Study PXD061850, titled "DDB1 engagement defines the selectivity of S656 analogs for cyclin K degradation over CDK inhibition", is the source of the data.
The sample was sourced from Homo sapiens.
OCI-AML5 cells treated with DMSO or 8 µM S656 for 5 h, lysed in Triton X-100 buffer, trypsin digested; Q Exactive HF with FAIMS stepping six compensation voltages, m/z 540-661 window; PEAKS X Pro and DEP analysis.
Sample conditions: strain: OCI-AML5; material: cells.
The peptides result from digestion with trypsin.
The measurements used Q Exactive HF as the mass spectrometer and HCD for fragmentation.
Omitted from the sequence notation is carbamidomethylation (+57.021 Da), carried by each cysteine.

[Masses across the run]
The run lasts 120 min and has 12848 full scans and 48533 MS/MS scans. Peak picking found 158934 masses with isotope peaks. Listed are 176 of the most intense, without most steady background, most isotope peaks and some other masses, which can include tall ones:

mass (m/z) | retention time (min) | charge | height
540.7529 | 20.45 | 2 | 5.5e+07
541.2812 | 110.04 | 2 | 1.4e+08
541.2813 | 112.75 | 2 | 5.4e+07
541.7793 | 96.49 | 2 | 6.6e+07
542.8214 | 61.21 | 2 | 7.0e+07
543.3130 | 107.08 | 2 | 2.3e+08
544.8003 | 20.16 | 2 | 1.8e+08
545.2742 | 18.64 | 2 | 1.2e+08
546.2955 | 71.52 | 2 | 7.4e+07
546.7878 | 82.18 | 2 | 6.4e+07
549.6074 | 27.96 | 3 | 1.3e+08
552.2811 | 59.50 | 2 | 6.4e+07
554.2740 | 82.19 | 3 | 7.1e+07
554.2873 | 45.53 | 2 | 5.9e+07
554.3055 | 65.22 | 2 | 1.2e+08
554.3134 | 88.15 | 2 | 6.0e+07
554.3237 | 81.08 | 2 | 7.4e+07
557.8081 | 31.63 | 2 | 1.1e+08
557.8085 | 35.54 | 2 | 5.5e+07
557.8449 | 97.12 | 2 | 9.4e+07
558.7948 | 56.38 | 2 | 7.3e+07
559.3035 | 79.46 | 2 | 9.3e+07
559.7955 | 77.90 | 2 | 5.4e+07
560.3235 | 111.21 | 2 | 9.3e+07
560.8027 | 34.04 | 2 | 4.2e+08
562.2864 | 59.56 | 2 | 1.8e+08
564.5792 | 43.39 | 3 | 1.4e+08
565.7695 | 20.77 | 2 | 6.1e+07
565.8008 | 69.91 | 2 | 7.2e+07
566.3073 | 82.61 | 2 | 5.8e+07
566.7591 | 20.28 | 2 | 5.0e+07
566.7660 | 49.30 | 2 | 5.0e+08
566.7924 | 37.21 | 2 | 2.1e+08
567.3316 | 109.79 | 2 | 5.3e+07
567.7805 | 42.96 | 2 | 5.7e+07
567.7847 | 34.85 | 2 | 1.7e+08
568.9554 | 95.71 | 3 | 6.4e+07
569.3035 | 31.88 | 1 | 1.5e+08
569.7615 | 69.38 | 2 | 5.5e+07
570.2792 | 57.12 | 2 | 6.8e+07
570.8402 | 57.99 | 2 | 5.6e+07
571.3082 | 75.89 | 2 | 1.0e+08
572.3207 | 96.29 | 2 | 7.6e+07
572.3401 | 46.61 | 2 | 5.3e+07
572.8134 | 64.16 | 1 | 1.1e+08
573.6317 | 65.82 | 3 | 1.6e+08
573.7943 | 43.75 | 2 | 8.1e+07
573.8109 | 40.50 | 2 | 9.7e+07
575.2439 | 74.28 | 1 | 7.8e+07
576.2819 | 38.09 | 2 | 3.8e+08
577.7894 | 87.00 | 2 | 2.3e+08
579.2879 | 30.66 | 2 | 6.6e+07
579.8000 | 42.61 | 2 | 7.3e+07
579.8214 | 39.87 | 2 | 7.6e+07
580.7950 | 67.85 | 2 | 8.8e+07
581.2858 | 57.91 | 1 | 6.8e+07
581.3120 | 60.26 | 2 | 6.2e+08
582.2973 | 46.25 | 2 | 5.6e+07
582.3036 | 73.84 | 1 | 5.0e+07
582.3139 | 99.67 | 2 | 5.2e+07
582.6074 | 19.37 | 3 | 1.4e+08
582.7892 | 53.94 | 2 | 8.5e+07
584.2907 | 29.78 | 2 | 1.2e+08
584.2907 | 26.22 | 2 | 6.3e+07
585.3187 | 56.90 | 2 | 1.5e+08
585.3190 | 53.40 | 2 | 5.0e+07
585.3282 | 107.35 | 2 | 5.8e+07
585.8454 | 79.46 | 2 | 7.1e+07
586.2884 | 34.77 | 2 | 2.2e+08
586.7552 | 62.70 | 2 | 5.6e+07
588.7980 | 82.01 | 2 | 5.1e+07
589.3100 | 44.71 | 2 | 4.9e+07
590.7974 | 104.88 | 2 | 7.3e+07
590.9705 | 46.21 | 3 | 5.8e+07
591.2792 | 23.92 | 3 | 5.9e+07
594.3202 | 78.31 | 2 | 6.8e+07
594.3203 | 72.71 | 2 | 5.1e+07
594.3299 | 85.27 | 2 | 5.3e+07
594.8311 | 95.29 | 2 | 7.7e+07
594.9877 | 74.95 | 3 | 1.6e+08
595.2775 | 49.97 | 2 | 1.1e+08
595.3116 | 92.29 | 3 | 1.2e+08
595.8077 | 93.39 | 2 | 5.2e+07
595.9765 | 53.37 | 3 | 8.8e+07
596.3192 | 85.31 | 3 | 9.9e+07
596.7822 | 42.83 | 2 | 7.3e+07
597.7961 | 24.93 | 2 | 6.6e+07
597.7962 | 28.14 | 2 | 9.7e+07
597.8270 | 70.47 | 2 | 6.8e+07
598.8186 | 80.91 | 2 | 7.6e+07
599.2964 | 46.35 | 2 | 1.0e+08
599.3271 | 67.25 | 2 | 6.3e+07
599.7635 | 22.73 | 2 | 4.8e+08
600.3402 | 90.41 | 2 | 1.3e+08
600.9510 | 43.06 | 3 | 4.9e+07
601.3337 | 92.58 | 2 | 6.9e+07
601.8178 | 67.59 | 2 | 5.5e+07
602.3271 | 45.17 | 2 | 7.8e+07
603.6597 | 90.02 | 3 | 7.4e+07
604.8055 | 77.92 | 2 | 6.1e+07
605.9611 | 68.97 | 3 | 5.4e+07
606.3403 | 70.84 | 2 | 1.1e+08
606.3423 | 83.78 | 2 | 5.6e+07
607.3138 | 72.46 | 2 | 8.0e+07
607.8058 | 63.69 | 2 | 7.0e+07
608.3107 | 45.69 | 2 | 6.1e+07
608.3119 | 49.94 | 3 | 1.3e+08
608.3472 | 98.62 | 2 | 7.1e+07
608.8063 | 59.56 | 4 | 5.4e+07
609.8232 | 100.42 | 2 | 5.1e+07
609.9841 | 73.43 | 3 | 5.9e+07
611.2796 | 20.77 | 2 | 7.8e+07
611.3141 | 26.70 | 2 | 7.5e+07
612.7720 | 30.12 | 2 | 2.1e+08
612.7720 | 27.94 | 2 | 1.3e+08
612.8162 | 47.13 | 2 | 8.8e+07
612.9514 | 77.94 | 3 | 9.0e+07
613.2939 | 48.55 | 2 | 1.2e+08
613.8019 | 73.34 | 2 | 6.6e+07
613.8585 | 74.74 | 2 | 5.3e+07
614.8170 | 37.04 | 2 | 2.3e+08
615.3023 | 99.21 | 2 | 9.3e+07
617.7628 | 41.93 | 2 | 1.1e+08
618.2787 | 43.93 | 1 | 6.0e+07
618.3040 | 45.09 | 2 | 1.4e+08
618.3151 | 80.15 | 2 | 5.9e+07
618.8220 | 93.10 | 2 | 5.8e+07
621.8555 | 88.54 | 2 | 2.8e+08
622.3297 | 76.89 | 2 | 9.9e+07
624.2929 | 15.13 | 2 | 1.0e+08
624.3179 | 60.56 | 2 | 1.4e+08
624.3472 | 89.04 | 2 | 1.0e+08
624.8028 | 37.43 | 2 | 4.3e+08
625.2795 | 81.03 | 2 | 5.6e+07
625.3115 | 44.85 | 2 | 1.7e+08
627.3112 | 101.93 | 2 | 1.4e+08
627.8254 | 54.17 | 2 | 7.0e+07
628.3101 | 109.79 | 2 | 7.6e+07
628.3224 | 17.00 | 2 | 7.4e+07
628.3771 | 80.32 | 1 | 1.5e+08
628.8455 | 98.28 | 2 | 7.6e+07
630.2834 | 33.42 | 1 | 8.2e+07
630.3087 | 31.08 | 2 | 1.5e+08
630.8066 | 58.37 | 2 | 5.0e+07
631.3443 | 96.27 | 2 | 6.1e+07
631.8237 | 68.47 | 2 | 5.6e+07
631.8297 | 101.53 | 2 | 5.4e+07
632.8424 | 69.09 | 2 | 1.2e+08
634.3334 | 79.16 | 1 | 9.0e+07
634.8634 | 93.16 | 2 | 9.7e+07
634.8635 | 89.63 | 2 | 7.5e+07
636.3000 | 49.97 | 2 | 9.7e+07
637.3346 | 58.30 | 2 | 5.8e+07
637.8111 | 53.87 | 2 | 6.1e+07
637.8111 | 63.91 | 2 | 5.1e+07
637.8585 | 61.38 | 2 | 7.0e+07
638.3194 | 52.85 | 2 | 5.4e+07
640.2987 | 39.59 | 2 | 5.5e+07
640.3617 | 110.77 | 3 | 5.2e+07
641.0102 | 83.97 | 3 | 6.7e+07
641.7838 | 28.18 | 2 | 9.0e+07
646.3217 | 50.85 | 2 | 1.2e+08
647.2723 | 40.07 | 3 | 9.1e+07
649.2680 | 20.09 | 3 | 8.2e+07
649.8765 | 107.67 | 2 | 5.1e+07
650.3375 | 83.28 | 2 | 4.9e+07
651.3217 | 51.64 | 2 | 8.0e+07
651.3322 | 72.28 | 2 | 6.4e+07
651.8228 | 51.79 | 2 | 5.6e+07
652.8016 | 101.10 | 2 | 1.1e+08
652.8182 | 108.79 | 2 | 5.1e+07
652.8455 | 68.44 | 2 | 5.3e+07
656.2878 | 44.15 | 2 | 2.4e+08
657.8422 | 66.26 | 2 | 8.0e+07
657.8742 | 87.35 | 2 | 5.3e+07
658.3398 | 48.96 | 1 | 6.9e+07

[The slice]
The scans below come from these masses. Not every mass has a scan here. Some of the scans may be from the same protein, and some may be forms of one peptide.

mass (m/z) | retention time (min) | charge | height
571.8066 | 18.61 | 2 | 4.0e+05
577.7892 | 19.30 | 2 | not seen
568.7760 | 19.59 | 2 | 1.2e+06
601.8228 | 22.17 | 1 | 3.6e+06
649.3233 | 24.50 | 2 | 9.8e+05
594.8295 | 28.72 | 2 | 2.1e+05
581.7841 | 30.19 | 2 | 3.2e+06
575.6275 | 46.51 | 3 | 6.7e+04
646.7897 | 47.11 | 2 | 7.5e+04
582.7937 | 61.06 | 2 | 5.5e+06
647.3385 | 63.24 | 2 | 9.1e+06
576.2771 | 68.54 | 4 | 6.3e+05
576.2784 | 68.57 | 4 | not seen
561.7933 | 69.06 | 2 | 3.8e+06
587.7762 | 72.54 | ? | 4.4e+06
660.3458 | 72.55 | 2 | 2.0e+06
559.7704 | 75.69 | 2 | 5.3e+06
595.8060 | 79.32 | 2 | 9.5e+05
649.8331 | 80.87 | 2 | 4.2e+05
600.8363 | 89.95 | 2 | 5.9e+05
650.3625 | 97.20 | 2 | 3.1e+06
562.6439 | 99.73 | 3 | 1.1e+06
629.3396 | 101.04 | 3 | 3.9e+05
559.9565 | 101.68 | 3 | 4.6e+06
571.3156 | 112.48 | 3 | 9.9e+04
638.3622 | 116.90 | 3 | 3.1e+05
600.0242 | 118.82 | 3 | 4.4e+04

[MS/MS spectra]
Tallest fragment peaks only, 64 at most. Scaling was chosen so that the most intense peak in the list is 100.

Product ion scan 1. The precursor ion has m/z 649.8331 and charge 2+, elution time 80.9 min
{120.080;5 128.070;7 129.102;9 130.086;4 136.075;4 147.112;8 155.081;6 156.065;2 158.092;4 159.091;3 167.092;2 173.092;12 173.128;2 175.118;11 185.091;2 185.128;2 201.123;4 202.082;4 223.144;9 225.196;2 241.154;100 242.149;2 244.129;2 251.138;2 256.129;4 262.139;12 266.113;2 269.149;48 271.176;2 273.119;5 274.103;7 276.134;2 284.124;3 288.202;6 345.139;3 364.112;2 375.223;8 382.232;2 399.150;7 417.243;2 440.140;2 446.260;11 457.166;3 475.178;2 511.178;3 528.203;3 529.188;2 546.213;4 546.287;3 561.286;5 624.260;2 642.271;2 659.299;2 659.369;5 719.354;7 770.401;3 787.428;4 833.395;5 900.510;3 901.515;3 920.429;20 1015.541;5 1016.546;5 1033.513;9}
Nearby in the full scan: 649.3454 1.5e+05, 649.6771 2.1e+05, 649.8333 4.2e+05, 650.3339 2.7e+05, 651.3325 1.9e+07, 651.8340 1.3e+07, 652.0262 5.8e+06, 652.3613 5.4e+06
Likeliest peptide: [Delta:H(2)C(2)]-EQDLQLEELR
Probability: 90%
From: General vesicular transport factor p115 (USO1, O60763)
Labelled peaks:
  128.070 a1
  156.065 b1
  158.092 y1-17
  175.118 y1
  256.129 a2
  266.113 b2-18
  271.176 y2-17
  284.124 b2
  288.202 y2
  399.150 b3
  417.243 y3
  546.287 y4
  659.369 y5
  770.401 y6-17
  787.428 y6
  900.510 y7
  901.515 y7 13C
  1015.541 y8
  1016.546 y8 13C

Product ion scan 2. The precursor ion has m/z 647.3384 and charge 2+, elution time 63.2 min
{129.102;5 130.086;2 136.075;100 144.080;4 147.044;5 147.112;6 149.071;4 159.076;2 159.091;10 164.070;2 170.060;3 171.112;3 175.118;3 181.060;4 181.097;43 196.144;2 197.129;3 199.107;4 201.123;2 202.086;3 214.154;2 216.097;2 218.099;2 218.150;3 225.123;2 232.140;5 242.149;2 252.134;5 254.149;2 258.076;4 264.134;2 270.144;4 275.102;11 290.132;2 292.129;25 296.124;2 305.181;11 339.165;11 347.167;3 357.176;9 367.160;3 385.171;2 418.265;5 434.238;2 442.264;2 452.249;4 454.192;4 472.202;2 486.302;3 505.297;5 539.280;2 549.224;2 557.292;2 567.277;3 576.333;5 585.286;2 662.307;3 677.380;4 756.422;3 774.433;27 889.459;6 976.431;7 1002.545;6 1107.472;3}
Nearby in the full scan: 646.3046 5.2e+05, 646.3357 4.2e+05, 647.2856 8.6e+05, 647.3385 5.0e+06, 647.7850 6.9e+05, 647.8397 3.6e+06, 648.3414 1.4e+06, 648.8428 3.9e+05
Likeliest peptide: YQLDPTASISAK
Probability: 99%
From: Non-selective voltage-gated ion channel VDAC2 (VDAC2, P45880)
Labelled peaks:
  129.102 y1-18
  130.086 y1-17
  136.075 Imm-Y
  147.112 y1
  159.076 internal AS
  171.112 internal PT-28
  181.097 internal PT-18
  199.107 internal PT
  201.123 y2-17
  214.154 internal QL-28
  218.150 y2
  242.149 internal QL
  252.134 internal PTA-18
  264.134 a2
  270.144 internal PTA
  275.102 b2-17
  292.129 b2
  305.181 y3
  357.176 internal QLD
  385.171 internal DPTA
  418.265 y4
  505.297 y5
  557.292 y11-17^2+
  576.333 y6
  677.380 y7
  756.422 y8-18
  774.433 y8
  889.459 y9
  1002.545 y10

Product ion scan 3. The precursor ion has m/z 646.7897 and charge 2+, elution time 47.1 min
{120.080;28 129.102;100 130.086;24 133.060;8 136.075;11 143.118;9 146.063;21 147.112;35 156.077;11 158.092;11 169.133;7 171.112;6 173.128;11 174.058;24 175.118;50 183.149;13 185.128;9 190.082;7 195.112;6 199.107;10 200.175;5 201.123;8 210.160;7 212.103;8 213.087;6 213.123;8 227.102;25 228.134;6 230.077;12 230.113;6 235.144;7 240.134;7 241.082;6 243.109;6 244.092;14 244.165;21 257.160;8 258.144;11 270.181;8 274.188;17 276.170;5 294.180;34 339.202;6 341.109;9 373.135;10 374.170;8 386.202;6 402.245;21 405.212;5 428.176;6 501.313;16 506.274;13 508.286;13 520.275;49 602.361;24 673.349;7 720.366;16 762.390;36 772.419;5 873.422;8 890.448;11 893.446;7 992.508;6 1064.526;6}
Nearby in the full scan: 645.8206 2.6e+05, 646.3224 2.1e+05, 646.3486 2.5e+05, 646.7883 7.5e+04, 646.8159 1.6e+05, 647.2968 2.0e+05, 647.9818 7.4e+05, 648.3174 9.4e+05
Likeliest peptide: [Acetyl]-MDNQCTVQVR
Probability: 99%
From: Protein ENL (MLLT1, Q03111)
Labelled peaks:
  146.063 a1
  158.092 y1-17
  174.058 b1
  175.118 y1
  257.160 y2-17
  274.188 y2
  402.245 y3
  501.313 y4
  602.361 y5
  762.390 y6
  873.422 y7-17
  890.448 y7

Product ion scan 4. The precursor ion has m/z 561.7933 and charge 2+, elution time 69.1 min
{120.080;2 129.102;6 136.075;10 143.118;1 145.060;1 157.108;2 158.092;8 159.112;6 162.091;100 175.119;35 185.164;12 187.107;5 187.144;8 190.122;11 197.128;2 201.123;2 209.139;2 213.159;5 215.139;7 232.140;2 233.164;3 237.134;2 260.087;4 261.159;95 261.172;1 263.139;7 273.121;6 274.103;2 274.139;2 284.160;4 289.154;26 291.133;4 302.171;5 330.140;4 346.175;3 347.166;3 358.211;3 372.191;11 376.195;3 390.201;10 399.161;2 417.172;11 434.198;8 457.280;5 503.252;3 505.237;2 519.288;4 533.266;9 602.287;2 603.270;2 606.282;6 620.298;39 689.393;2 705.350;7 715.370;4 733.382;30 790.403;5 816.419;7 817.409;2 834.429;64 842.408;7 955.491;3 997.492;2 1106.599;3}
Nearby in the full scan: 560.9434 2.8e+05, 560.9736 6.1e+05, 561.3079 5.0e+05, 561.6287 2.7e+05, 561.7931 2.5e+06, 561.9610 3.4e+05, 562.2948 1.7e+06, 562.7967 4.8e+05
Likeliest peptide: [Delta:H(2)C(2)]-VYTLSVSGDR
Probability: 80%
Other contenders: anything else (20%)
From: Mitotic checkpoint protein BUB3 (BUB3, O43684), if the peptide is right
Labelled peaks:
  136.075 Imm-Y
  145.060 internal SG
  157.108 y1-18
  158.092 y1-17
  159.112 internal SV-28
  175.119 y1
  187.107 internal SV
  187.144 internal TL-28
  197.128 internal TL-18
  201.123 internal LS
  215.139 internal TL
  260.087 internal SGD
  261.159 a2
  273.121 y2-17
  274.139 internal SVS
  284.160 internal TLS-18
  289.154 b2
  302.171 internal TLS
  330.140 y3-17
  347.166 y3
  372.191 b3-18
  390.201 b3
  417.172 y4-17
  434.198 y4
  533.266 y5
  602.287 y6-18
  603.270 y6-17
  620.298 y6
  715.370 y7-18
  733.382 y7
  816.419 y8-18
  817.409 y8-17
  834.429 y8
  997.492 y9

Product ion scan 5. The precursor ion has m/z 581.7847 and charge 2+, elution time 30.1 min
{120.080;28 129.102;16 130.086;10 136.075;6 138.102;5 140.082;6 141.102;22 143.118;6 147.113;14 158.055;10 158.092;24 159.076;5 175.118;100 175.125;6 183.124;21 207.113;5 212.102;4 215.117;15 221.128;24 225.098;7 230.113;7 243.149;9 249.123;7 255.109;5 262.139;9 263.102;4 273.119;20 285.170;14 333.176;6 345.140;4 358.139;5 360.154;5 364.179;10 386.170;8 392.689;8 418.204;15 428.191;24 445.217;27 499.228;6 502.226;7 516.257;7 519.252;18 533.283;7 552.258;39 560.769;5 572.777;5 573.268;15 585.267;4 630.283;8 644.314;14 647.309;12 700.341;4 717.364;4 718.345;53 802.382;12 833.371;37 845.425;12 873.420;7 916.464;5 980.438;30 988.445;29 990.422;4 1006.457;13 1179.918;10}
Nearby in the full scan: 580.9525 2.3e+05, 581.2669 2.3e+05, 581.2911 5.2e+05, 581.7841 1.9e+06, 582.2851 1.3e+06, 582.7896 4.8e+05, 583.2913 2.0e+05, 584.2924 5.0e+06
Likeliest peptide: [Delta:H(2)C(2)]-RFDAQTGADR
Probability: 90%
From: 26S proteasome regulatory subunit 6B (PSMC4, P43686)
Labelled peaks:
  120.080 Imm-F
  158.092 y1-17
  159.076 internal TG
  175.118 y1
  183.124 b1
  212.102 internal QT-18
  230.113 internal QT
  263.102 internal FD
  273.119 y2-17
  345.140 internal TGAD
  364.179 b6-18^2+
  392.689 b7-18^2+
  418.204 y4
  428.191 b3-17
  445.217 b3
  499.228 b4-17
  502.226 y5-17
  516.257 b4
  519.252 y5
  572.777 parent-18^2+
  573.268 parent-17^2+
  630.283 y6-17
  644.314 b5
  647.309 y6
  700.341 y7-18
  718.345 y7
  802.382 b7
  833.371 y8
  845.425 a8
  873.420 b8
  980.438 y9
  988.445 b9

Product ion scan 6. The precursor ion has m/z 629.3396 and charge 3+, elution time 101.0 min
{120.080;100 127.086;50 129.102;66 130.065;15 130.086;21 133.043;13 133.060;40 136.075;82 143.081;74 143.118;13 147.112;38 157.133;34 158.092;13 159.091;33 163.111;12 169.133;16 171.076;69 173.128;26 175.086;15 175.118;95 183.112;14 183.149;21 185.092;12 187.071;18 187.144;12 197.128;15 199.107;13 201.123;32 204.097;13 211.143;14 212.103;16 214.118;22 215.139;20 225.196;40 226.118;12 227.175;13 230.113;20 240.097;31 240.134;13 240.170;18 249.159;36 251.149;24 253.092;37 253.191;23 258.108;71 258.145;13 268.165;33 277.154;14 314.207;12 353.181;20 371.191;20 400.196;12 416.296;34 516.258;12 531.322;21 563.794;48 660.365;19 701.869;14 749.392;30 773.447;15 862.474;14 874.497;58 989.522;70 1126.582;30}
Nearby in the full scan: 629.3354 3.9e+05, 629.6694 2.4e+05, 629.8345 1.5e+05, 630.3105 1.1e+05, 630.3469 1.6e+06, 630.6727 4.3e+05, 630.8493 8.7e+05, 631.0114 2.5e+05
Likeliest peptide: [Delta:H(2)C(2)]-SGSLLYLHDTLEDIKR
Probability: 85%
Other contenders: anything else (15%)
From: Deubiquitinating protein VCPIP1 (VCPIP1, Q96JH7)
Labelled peaks:
  136.075 Imm-Y
  143.081 a2
  158.092 y1-17
  171.076 b2
  173.128 internal SL-28
  175.118 y1
  183.112 internal SL-18
  187.144 internal TL-28
  197.128 internal TL-18
  201.123 internal SL
  215.139 internal TL
  227.175 internal LL
  230.113 a3
  240.097 b3-18
  240.134 internal GSL-18
  249.159 internal LY-28
  251.149 internal LH
  253.092 internal HD
  258.108 b3
  258.145 internal GSL
  277.154 internal LY
  314.207 internal SLL
  353.181 b4-18
  371.191 b4
  416.296 y3
  531.322 y4
  563.794 y9^2+
  660.365 y5
  701.869 y11^2+
  773.447 y6
  874.497 y7
  989.522 y8
  1126.582 y9

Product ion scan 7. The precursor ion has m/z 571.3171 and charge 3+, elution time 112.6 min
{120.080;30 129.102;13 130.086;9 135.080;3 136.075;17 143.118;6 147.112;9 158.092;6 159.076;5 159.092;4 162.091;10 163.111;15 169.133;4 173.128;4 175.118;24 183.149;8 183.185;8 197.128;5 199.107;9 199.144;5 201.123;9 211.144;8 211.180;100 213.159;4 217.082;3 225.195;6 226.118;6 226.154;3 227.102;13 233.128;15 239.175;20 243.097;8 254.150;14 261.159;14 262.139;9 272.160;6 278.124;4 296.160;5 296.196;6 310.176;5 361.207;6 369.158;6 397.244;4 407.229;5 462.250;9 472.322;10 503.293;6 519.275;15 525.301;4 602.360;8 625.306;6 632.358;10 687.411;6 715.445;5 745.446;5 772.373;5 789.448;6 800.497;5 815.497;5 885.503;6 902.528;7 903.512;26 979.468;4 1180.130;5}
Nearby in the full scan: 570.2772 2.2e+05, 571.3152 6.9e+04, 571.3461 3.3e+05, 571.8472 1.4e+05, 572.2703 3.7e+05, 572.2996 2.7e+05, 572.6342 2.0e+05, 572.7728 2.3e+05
Likeliest peptide: [Delta:H(2)C(2)]-HNIAYFPQIVSVAAR
Probability: 75%
Other contenders: anything else (25%)
From: Isochorismatase domain-containing protein 2 (ISOC2, Q96AB3), if the peptide is right
Labelled peaks:
  120.080 Imm-F
  136.075 Imm-Y
  158.092 y1-17
  175.118 y1
  278.124 b2
  503.293 y5
  602.360 y6
  625.306 b5
  715.445 y7
  772.373 b6
  979.468 b8-18

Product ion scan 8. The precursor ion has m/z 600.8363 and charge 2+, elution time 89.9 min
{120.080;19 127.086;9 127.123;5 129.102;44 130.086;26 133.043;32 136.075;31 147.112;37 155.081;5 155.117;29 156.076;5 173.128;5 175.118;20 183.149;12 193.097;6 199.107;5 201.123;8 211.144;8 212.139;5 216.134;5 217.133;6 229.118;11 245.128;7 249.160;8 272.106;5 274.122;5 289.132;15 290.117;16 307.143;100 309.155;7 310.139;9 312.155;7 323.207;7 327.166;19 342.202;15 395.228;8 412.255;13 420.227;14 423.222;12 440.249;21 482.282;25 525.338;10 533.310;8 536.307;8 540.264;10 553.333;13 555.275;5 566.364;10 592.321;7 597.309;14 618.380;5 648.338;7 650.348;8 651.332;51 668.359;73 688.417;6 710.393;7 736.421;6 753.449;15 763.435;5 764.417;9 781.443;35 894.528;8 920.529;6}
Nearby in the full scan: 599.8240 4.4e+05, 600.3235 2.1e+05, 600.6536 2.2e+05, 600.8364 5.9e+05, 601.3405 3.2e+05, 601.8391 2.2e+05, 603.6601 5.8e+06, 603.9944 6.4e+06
Likeliest peptide: [Delta:H(2)C(2)]-KGDIIDIICK
Probability: 90%
From: SAM domain-containing protein SAMSN-1 (SAMSN1, Q9NSI8)
Labelled peaks:
  127.123 a1
  129.102 y1-18
  130.086 y1-17
  133.043 Imm-C(cam)
  147.112 y1
  155.117 b1
  201.123 internal DI-28
  212.139 b2
  229.118 internal DI
  274.122 internal IC
  289.132 y2-18
  290.117 y2-17
  307.143 y2
  309.155 b3-18
  310.139 b3-17
  327.166 b3
  342.202 internal DII
  412.255 a4
  420.227 y3
  423.222 b4-17
  440.249 b4
  525.338 a5
  533.310 y4
  536.307 b5-17
  553.333 b5
  592.321 parent-17^2+
  648.338 y5
  650.348 b6-18
  651.332 b6-17
  668.359 b6
  753.449 a7
  763.435 b7-18
  764.417 b7-17
  781.443 b7
  894.528 b8

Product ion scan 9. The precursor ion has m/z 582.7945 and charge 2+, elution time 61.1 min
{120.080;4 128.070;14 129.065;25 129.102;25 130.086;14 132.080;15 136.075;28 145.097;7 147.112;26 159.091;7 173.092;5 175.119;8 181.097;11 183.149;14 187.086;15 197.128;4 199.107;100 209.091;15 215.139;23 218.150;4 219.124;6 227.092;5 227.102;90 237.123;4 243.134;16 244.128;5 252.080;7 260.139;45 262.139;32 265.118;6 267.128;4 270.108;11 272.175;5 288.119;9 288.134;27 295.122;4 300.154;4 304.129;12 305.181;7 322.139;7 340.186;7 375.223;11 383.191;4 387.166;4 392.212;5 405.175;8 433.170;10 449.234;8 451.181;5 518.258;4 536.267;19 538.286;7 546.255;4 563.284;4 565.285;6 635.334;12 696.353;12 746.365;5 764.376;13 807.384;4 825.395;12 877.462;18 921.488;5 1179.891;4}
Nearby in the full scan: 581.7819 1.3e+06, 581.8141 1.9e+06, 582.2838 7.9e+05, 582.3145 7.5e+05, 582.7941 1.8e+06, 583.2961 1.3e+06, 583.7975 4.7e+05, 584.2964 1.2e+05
Likeliest peptide: TWIEVSGSSAK
Probability: 90%
From: Protein transport protein Sec61 subunit alpha isoform 1 (SEC61A1, P61619) (or a close relative)
Labelled peaks:
  129.102 y1-18
  130.086 y1-17
  147.112 y1
  159.091 Imm-W
  218.150 y2
  244.128 internal VSG
  260.139 a2
  288.134 b2
  305.181 y3
  392.212 y4
  449.234 y5
  518.258 y6-18
  536.267 y6
  635.334 y7
  746.365 y8-18
  764.376 y8
  877.462 y9

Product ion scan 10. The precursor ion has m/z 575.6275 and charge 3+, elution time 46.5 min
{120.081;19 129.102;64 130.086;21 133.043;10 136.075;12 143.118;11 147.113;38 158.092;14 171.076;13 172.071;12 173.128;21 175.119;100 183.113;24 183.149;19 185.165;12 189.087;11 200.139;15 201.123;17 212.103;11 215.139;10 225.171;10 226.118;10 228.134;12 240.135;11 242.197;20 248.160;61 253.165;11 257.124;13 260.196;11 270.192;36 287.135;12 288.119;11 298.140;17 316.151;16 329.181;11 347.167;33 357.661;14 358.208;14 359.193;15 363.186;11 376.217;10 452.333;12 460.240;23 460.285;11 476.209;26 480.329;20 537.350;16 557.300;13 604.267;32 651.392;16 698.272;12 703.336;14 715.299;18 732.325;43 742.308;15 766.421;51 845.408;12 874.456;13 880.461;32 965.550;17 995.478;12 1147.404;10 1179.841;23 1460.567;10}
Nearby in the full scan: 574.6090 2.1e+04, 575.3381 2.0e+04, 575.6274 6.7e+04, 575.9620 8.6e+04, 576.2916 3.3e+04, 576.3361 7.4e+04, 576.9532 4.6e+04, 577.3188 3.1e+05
Likeliest peptide: RIPLGNDNIQQEGDR
Probability: 99%
From: SR-related and CTD-associated factor 8 (SCAF8, Q9UPN6)
Labelled peaks:
  158.092 y1-17
  175.119 y1
  242.197 a2
  253.165 b2-17
  270.192 b2
  347.167 y3
  357.661 y6-18^2+
  452.333 a4
  476.209 y4
  480.329 b4
  537.350 b5
  604.267 y5
  651.392 b6
  715.299 y6-17
  732.325 y6
  766.421 b7
  845.408 y7
  880.461 b8

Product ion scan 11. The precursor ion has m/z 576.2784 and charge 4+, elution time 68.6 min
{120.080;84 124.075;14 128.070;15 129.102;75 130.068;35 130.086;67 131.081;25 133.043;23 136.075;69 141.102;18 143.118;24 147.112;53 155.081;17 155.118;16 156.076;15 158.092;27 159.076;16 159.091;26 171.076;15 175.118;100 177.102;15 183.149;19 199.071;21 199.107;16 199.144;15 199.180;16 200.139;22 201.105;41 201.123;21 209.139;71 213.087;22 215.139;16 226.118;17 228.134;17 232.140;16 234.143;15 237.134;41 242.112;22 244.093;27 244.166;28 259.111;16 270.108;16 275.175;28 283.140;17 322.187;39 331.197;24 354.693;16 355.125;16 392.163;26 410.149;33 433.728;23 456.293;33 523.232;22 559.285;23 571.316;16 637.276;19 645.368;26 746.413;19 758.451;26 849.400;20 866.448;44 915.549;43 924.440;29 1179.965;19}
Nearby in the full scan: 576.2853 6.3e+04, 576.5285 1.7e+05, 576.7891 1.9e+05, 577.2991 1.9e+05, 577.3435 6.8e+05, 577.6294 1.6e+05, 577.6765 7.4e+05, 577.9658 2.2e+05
Likeliest peptide: [Delta:H(2)C(2)]-MHDLNTDQENLVGTHDAPIR
Probability: 40%
Other contenders: anything else (60%)
From: Mitotic checkpoint protein BUB3 (BUB3, O43684), if the peptide is right
Labelled peaks:
  130.068 a1
  158.092 y1-17
  175.118 y1
  354.693 y6^2+
  410.149 b3
  433.728 y8^2+
  456.293 y4
  523.232 b4
  571.316 y5
  637.276 b5
  866.448 y8

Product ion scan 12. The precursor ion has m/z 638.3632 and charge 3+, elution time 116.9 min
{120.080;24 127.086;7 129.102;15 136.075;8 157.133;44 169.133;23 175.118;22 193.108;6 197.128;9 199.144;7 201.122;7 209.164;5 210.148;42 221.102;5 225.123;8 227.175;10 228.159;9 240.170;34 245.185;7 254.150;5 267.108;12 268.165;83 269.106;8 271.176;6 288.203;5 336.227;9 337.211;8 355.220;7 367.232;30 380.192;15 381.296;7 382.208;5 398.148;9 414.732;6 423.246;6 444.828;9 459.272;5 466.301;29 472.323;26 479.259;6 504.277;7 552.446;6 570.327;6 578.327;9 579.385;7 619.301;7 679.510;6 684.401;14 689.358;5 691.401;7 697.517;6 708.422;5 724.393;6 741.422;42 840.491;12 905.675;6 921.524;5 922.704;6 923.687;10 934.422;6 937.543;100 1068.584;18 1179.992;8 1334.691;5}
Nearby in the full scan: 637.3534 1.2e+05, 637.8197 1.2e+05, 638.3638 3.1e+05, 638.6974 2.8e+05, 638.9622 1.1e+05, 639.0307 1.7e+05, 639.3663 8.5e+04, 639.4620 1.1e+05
Likeliest peptide: [Delta:H(2)C(2)]-LQVVLEHMPVGPDAILR
Probability: 85%
Other contenders: anything else (15%)
From: Large proline-rich protein BAG6 (BAG6, P46379)
Labelled peaks:
  169.133 internal PV-28
  175.118 y1
  197.128 internal PV
  199.144 internal VV
  227.175 internal IL
  240.170 a2
  254.150 internal PVG
  267.108 internal EH
  268.165 b2
  269.106 internal HM
  271.176 y2-17
  288.203 y2
  367.232 b3
  380.192 internal LEH
  398.148 internal EHM
  414.732 b7-17^2+
  423.246 b7^2+
  466.301 b4
  472.323 y4
  479.259 internal VLEH
  570.327 y5-17
  579.385 b5
  684.401 y6
  691.401 b6-17
  708.422 b6
  724.393 y13^2+
  741.422 y7
  840.491 y8
  937.543 y9
  1068.584 y10
  1334.691 y12

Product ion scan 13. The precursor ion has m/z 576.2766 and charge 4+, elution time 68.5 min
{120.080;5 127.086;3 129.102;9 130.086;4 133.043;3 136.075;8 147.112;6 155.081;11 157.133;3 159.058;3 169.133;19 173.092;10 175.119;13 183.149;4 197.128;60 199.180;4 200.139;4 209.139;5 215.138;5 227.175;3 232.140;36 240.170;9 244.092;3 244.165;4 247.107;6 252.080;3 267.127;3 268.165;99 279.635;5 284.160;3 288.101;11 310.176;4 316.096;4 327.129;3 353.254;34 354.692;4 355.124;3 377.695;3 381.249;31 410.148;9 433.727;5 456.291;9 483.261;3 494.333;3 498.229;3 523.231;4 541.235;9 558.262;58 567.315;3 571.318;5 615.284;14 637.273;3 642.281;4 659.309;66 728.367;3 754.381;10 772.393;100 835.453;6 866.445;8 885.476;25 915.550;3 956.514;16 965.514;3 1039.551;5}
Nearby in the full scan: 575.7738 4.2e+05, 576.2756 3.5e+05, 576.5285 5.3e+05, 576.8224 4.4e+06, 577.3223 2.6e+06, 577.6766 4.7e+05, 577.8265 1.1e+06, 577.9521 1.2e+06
Likeliest peptide: [Delta:H(2)C(2)]-MHDLNTDQENLVGTHDAPIR
Probability: 35%
Other contenders: anything else (65%)
From: Mitotic checkpoint protein BUB3 (BUB3, O43684), if the peptide is right
Labelled peaks:
  175.119 y1
  267.127 a2
  354.692 y6^2+
  410.148 b3
  433.727 y8^2+
  456.291 y4
  483.261 y9^2+
  523.231 b4
  571.318 y5
  637.273 b5
  866.445 y8
  965.514 y9

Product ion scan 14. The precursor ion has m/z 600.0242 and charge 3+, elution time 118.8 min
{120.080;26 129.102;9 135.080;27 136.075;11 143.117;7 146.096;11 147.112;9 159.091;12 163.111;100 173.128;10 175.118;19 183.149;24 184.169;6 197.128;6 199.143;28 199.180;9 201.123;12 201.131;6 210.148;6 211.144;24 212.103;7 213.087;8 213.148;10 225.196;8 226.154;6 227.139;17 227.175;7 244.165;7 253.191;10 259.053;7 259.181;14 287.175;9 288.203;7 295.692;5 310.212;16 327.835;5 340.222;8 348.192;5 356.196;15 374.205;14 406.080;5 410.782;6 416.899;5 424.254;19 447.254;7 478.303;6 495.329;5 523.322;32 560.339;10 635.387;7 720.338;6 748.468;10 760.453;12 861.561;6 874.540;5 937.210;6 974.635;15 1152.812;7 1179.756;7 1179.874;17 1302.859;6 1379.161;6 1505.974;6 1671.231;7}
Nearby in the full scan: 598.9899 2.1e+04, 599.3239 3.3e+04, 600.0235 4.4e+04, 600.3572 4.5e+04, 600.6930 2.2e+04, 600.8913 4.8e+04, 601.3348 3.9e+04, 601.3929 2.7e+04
Likeliest peptide: [Delta:H(2)C(2)]-LAVNVMGTLLTVLTQAK
Probability: 90%
From: Integrator complex subunit 2 (INTS2, Q9H0H0)
Labelled peaks:
  129.102 y1-18
  147.112 y1
  183.149 a2
  201.123 y2-17
  211.144 b2
  310.212 b3
  424.254 b4
  447.254 y4
  495.329 a5
  523.322 b5
  560.339 y5
  760.453 y7

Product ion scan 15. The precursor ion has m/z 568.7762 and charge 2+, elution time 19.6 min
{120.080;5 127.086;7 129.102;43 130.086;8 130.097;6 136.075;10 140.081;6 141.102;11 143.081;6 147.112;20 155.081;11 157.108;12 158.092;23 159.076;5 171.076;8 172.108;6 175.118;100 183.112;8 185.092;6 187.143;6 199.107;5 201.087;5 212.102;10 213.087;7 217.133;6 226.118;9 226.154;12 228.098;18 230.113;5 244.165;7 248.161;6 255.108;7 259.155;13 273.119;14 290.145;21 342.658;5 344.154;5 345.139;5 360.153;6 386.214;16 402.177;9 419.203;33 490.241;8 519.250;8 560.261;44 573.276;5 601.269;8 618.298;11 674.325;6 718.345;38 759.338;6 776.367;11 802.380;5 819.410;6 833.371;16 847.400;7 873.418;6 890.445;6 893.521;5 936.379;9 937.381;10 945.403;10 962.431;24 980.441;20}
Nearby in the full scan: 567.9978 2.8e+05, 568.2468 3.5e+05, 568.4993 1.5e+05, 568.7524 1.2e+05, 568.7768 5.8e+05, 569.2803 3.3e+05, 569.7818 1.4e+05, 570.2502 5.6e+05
Compared with scan 5, this peptide measures about 26.02 Da lighter. The peaks in common include that scan's y1, y5, y7, y8 and y9. Moved by the same mass: scan 5's b3 to 419.203, b4 to 490.241, b5 to 618.298, b7 to 776.367, b8 to 847.400.
Likeliest peptide: RFDAQTGADR
Probability: 99%
From: 26S proteasome regulatory subunit 6B (PSMC4, P43686)
Labelled peaks:
  120.080 Imm-F
  157.108 y1-18
  158.092 y1-17
  159.076 internal TG
  175.118 y1
  212.102 internal QT-18
  230.113 internal QT
  273.119 y2-17
  290.145 y2
  344.154 y3-17
  345.139 internal TGAD
  402.177 b3-17
  419.203 b3
  490.241 b4
  519.250 y5
  560.261 parent-17^2+
  601.269 b5-17
  618.298 b5
  718.345 y7
  759.338 b7-17
  776.367 b7
  819.410 a8
  833.371 y8
  847.400 b8
  945.403 b9-17
  962.431 b9
  980.441 y9

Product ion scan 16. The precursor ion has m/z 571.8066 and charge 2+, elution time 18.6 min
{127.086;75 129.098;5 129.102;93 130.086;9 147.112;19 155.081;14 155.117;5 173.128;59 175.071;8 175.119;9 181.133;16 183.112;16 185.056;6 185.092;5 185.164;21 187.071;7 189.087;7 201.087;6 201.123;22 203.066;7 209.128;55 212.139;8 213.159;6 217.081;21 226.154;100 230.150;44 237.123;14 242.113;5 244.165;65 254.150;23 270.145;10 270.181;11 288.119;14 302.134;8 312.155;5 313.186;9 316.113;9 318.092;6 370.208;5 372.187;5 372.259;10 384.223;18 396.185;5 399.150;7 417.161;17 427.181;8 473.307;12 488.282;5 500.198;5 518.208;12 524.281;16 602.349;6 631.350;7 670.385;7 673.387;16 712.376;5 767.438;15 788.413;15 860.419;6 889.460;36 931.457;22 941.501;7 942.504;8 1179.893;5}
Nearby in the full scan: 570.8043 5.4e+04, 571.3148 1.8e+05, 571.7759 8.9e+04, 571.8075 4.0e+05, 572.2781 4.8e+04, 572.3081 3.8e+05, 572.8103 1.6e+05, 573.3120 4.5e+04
Likeliest peptide: [Delta:H(2)C(2)]-QVTDAETKPK
Probability: 85%
Other contenders: anything else (15%)
From: Mitotic checkpoint protein BUB3 (BUB3, O43684)
Labelled peaks:
  127.086 a1
  129.102 y1-18
  130.086 y1-17
  147.112 y1
  155.081 b1
  226.154 a2
  237.123 b2-17
  244.165 y2
  254.150 b2
  288.119 internal TDA
  302.134 internal AET
  316.113 internal DAE
  372.259 y3
  417.161 internal TDAE
  473.307 y4
  602.349 y5
  673.387 y6
  788.413 y7
  889.460 y8

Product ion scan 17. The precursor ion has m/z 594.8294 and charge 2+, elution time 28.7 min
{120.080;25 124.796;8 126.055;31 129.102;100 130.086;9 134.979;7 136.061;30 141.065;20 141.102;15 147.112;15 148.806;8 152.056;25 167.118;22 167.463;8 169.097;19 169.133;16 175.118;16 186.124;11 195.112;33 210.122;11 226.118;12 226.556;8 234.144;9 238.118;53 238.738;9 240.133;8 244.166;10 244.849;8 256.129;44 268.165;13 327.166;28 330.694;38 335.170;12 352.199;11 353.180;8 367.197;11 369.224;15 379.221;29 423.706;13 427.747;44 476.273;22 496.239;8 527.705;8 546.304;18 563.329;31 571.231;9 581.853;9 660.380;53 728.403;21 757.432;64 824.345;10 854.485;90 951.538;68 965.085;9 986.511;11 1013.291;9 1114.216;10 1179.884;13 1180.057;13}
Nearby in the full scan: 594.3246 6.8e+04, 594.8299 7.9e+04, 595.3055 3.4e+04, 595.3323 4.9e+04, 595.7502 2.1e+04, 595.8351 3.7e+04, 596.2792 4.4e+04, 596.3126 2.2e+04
Likeliest peptide: [Delta:H(2)C(2)]-GGPPPPPPPPPR
Probability: 90%
From: Protein ENL (MLLT1, Q03111)
Labelled peaks:
  141.065 b2
  167.118 internal PP-28
  175.118 y1
  195.112 internal PP
  210.122 a3
  238.118 b3
  330.694 y6^2+
  335.170 b4
  352.199 y3-17
  369.224 y3
  379.221 y7^2+
  427.747 y8^2+
  476.273 y9^2+
  546.304 y5-17
  563.329 y5
  660.380 y6
  757.432 y7
  854.485 y8
  951.538 y9

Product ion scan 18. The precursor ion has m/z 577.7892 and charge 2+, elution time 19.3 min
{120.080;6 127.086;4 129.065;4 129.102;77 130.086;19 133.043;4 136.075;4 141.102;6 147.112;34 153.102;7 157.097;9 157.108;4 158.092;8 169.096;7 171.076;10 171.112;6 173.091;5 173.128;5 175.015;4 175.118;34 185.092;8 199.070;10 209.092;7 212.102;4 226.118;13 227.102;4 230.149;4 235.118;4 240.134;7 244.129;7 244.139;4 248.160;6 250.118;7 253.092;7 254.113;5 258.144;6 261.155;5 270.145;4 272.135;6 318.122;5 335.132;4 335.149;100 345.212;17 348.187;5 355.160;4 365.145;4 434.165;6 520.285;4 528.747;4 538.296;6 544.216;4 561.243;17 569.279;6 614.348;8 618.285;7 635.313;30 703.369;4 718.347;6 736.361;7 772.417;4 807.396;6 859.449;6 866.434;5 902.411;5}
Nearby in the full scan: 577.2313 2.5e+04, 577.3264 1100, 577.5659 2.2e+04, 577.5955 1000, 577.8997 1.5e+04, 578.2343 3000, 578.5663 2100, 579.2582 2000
Likeliest peptide: [Delta:H(2)C(2)]-DGPSSAPATPTK
Probability: 85%
Other contenders: anything else (15%)
From: Deubiquitinating protein VCPIP1 (VCPIP1, Q96JH7)
Labelled peaks:
  129.102 y1-18
  130.086 y1-17
  147.112 y1
  171.076 a2
  199.070 b2
  230.149 y2-18
  248.160 y2
  345.212 y3
  365.145 b4-18
  569.279 parent-17^2+
  614.348 y6
  772.417 y8
  859.449 y9

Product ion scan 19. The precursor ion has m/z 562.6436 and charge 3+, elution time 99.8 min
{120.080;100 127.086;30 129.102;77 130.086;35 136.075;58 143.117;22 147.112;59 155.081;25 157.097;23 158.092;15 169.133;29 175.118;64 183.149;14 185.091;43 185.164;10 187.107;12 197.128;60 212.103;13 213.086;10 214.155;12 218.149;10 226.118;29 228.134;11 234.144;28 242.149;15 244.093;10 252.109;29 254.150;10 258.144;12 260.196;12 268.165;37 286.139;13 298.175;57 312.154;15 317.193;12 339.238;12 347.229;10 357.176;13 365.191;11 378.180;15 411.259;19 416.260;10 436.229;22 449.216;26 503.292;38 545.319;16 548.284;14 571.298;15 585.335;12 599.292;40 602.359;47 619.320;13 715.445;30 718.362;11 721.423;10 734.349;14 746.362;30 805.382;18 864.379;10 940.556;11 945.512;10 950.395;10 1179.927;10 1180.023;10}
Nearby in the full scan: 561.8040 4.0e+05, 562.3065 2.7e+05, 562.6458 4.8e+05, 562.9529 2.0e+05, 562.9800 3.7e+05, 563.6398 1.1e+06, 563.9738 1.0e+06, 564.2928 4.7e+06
Likeliest peptide: HNIAYFPQIVSVAAR
Probability: 99%
From: Isochorismatase domain-containing protein 2 (ISOC2, Q96AB3)
Labelled peaks:
  120.080 Imm-F
  136.075 Imm-Y
  158.092 y1-17
  175.118 y1
  242.149 internal VAA
  252.109 b2
  258.144 internal SVA
  317.193 y3
  365.191 b3
  416.260 y4
  436.229 b4
  503.292 y5
  571.298 a5
  585.335 y6-17
  599.292 b5
  602.359 y6
  715.445 y7
  718.362 a6
  746.362 b6
  940.556 y9

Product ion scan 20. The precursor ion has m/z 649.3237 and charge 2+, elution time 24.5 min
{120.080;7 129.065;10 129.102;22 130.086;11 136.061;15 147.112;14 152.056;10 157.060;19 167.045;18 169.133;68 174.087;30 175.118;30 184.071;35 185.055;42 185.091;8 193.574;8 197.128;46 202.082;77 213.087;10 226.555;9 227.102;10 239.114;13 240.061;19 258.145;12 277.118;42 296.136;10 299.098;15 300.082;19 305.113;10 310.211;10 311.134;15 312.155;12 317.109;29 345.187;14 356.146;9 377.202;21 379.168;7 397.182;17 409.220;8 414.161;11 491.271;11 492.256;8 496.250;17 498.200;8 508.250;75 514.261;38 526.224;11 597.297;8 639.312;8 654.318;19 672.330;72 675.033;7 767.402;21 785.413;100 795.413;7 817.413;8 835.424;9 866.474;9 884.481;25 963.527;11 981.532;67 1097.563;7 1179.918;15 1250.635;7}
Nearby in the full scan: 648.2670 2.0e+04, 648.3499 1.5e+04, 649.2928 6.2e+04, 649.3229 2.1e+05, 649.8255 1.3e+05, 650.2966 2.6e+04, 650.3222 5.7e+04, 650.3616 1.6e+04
Likeliest peptide: NSDPVIGTHTEK
Probability: 99%
From: SAM domain-containing protein SAMSN-1 (SAMSN1, Q9NSI8)
Labelled peaks:
  129.102 y1-18
  130.086 y1-17
  147.112 y1
  169.133 internal PV-28
  174.087 a2
  184.071 b2-18
  185.055 b2-17
  185.091 internal DP-28
  197.128 internal PV
  202.082 b2
  213.087 internal DP
  239.114 internal TH
  258.145 y2-18
  296.136 internal GTH
  299.098 b3-18
  300.082 b3-17
  310.211 internal PVI
  312.155 internal DPV
  317.109 b3
  377.202 y3
  397.182 internal GTHT
  409.220 internal IGTH
  414.161 b4
  491.271 y9^2+
  496.250 y4-18
  514.261 y4
  597.297 y5-18
  654.318 y6-18
  672.330 y6
  767.402 y7-18
  785.413 y7
  866.474 y8-18
  884.481 y8
  963.527 y9-18
  981.532 y9

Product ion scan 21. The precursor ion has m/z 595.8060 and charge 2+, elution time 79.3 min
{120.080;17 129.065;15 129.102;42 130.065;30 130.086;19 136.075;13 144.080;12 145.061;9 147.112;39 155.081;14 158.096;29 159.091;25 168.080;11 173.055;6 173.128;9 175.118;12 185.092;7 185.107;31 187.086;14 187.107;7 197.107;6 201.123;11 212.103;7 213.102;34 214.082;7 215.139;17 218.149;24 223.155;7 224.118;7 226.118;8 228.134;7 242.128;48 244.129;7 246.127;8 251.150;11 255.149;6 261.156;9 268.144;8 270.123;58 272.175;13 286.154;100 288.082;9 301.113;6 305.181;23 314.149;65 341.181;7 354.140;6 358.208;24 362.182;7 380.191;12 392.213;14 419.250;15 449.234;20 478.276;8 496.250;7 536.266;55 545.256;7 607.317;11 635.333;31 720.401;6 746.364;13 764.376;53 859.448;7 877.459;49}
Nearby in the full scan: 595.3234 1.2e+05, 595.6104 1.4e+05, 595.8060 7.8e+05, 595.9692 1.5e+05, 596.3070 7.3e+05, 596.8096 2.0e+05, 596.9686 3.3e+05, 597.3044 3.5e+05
Against scan 9, this peptide measures about 26.02 Da heavier. The peaks in common include scan 9's y2, y3, y4, y5, y6, y7, y8 and y9. Moved by the same mass: scan 9's b2 to 314.149.
Likeliest peptide: [Delta:H(2)C(2)]-TWIEVSGSSAK
Probability: 70%
Other contenders: anything else (30%)
From: Protein transport protein Sec61 subunit alpha isoform 1 (SEC61A1, P61619) (or a close relative), if the peptide is right
Labelled peaks:
  129.102 y1-18
  130.086 y1-17
  145.061 internal SG
  147.112 y1
  159.091 Imm-W
  187.107 internal VS
  201.123 y2-17
  218.149 y2
  226.118 internal VSG-18
  244.129 internal VSG
  286.154 a2
  305.181 y3
  314.149 b2
  392.213 y4
  449.234 y5
  536.266 y6
  635.333 y7
  746.364 y8-18
  764.376 y8
  859.448 y9-18
  877.459 y9

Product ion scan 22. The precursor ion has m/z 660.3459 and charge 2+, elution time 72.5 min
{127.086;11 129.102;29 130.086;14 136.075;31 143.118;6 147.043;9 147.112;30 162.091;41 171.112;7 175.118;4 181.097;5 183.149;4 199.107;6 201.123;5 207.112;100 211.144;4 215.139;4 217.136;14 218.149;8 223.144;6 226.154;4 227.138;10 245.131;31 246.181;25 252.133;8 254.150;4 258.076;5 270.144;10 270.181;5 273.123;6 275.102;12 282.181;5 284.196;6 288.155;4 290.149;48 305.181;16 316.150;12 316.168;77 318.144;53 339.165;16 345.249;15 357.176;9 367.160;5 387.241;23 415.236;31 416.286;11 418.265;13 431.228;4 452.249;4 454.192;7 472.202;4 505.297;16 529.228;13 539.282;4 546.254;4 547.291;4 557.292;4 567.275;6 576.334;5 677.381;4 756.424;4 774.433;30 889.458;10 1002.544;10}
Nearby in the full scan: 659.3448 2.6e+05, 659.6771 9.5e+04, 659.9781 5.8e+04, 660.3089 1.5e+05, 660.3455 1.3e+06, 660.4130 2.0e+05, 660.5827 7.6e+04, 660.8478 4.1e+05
Relative to scan 2, the neutral mass is about 26.02 Da heavier. Shared peaks include scan 2's y3, y4, y5, y6, y7, y8, y9 and y10. Moved by the same mass: that scan's b2 to 318.144.
Likeliest peptide: [Delta:H(2)C(2)]-YQLDPTASISAK
Probability: 90%
From: Non-selective voltage-gated ion channel VDAC2 (VDAC2, P45880)
Labelled peaks:
  129.102 y1-18
  130.086 y1-17
  136.075 Imm-Y
  147.112 y1
  162.091 a1
  201.123 y2-17
  218.149 y2
  252.133 internal PTA-18
  270.144 internal PTA
  288.155 y3-17
  290.149 a2
  305.181 y3
  318.144 b2
  357.176 internal QLD
  418.265 y4
  431.228 b3
  505.297 y5
  529.228 b4-17
  546.254 b4
  557.292 y11-17^2+
  576.334 y6
  677.381 y7
  756.424 y8-18
  774.433 y8
  889.458 y9
  1002.544 y10

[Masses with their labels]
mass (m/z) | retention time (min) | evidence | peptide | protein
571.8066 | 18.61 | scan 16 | [Delta:H(2)C(2)]-QVTDAETKPK | BUB3
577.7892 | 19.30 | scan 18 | [Delta:H(2)C(2)]-DGPSSAPATPTK | VCPIP1
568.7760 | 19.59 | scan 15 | RFDAQTGADR | PSMC4
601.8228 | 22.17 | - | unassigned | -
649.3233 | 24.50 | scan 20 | NSDPVIGTHTEK | SAMSN1
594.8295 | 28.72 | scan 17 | [Delta:H(2)C(2)]-GGPPPPPPPPPR | MLLT1
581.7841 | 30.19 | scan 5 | [Delta:H(2)C(2)]-RFDAQTGADR | PSMC4
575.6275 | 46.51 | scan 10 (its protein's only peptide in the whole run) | RIPLGNDNIQQEGDR | SCAF8 (rests on one peptide)
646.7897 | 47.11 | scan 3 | [Acetyl]-MDNQCTVQVR | MLLT1
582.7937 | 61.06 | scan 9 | TWIEVSGSSAK | SEC61A1 (or a close relative)
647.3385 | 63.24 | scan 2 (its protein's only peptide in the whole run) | YQLDPTASISAK | VDAC2 (rests on one peptide)
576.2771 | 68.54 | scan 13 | [Delta:H(2)C(2)]-MHDLNTDQENLVGTHDAPIR (only a guess) | BUB3, if the peptide is right
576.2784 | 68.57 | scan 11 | [Delta:H(2)C(2)]-MHDLNTDQENLVGTHDAPIR (only a guess) | BUB3, if the peptide is right
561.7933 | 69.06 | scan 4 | [Delta:H(2)C(2)]-VYTLSVSGDR (uncertain) | BUB3, if the peptide is right
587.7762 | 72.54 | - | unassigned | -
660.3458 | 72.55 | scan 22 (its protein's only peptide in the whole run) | [Delta:H(2)C(2)]-YQLDPTASISAK | VDAC2 (rests on one peptide)
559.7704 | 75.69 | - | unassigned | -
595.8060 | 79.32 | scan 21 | [Delta:H(2)C(2)]-TWIEVSGSSAK (uncertain) | SEC61A1 (or a close relative), if the peptide is right
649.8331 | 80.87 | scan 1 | [Delta:H(2)C(2)]-EQDLQLEELR | USO1
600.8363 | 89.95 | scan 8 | [Delta:H(2)C(2)]-KGDIIDIICK | SAMSN1
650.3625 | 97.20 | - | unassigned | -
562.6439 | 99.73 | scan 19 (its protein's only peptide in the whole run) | HNIAYFPQIVSVAAR | ISOC2 (rests on one peptide)
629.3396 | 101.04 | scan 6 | [Delta:H(2)C(2)]-SGSLLYLHDTLEDIKR | VCPIP1
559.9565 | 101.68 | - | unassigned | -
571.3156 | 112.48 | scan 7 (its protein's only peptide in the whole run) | [Delta:H(2)C(2)]-HNIAYFPQIVSVAAR (uncertain) | ISOC2, if the peptide is right (rests on one peptide)
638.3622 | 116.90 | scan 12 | [Delta:H(2)C(2)]-LQVVLEHMPVGPDAILR | BAG6
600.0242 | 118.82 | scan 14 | [Delta:H(2)C(2)]-LAVNVMGTLLTVLTQAK | INTS2

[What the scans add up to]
- Scans 3 and 17: 2 peptides of Protein ENL (MLLT1, Q03111). These scans cover residues 1-10 and 270-281 of its 559 residues.
- Scans 6 and 18: 2 peptides of Deubiquitinating protein VCPIP1 (VCPIP1, Q96JH7). These scans cover residues 185-200 and 753-764 of its 1222 residues.
- Scans 8 and 20: 2 peptides of SAM domain-containing protein SAMSN-1 (SAMSN1, Q9NSI8). These scans cover residues 106-117 and 188-197 of its 373 residues.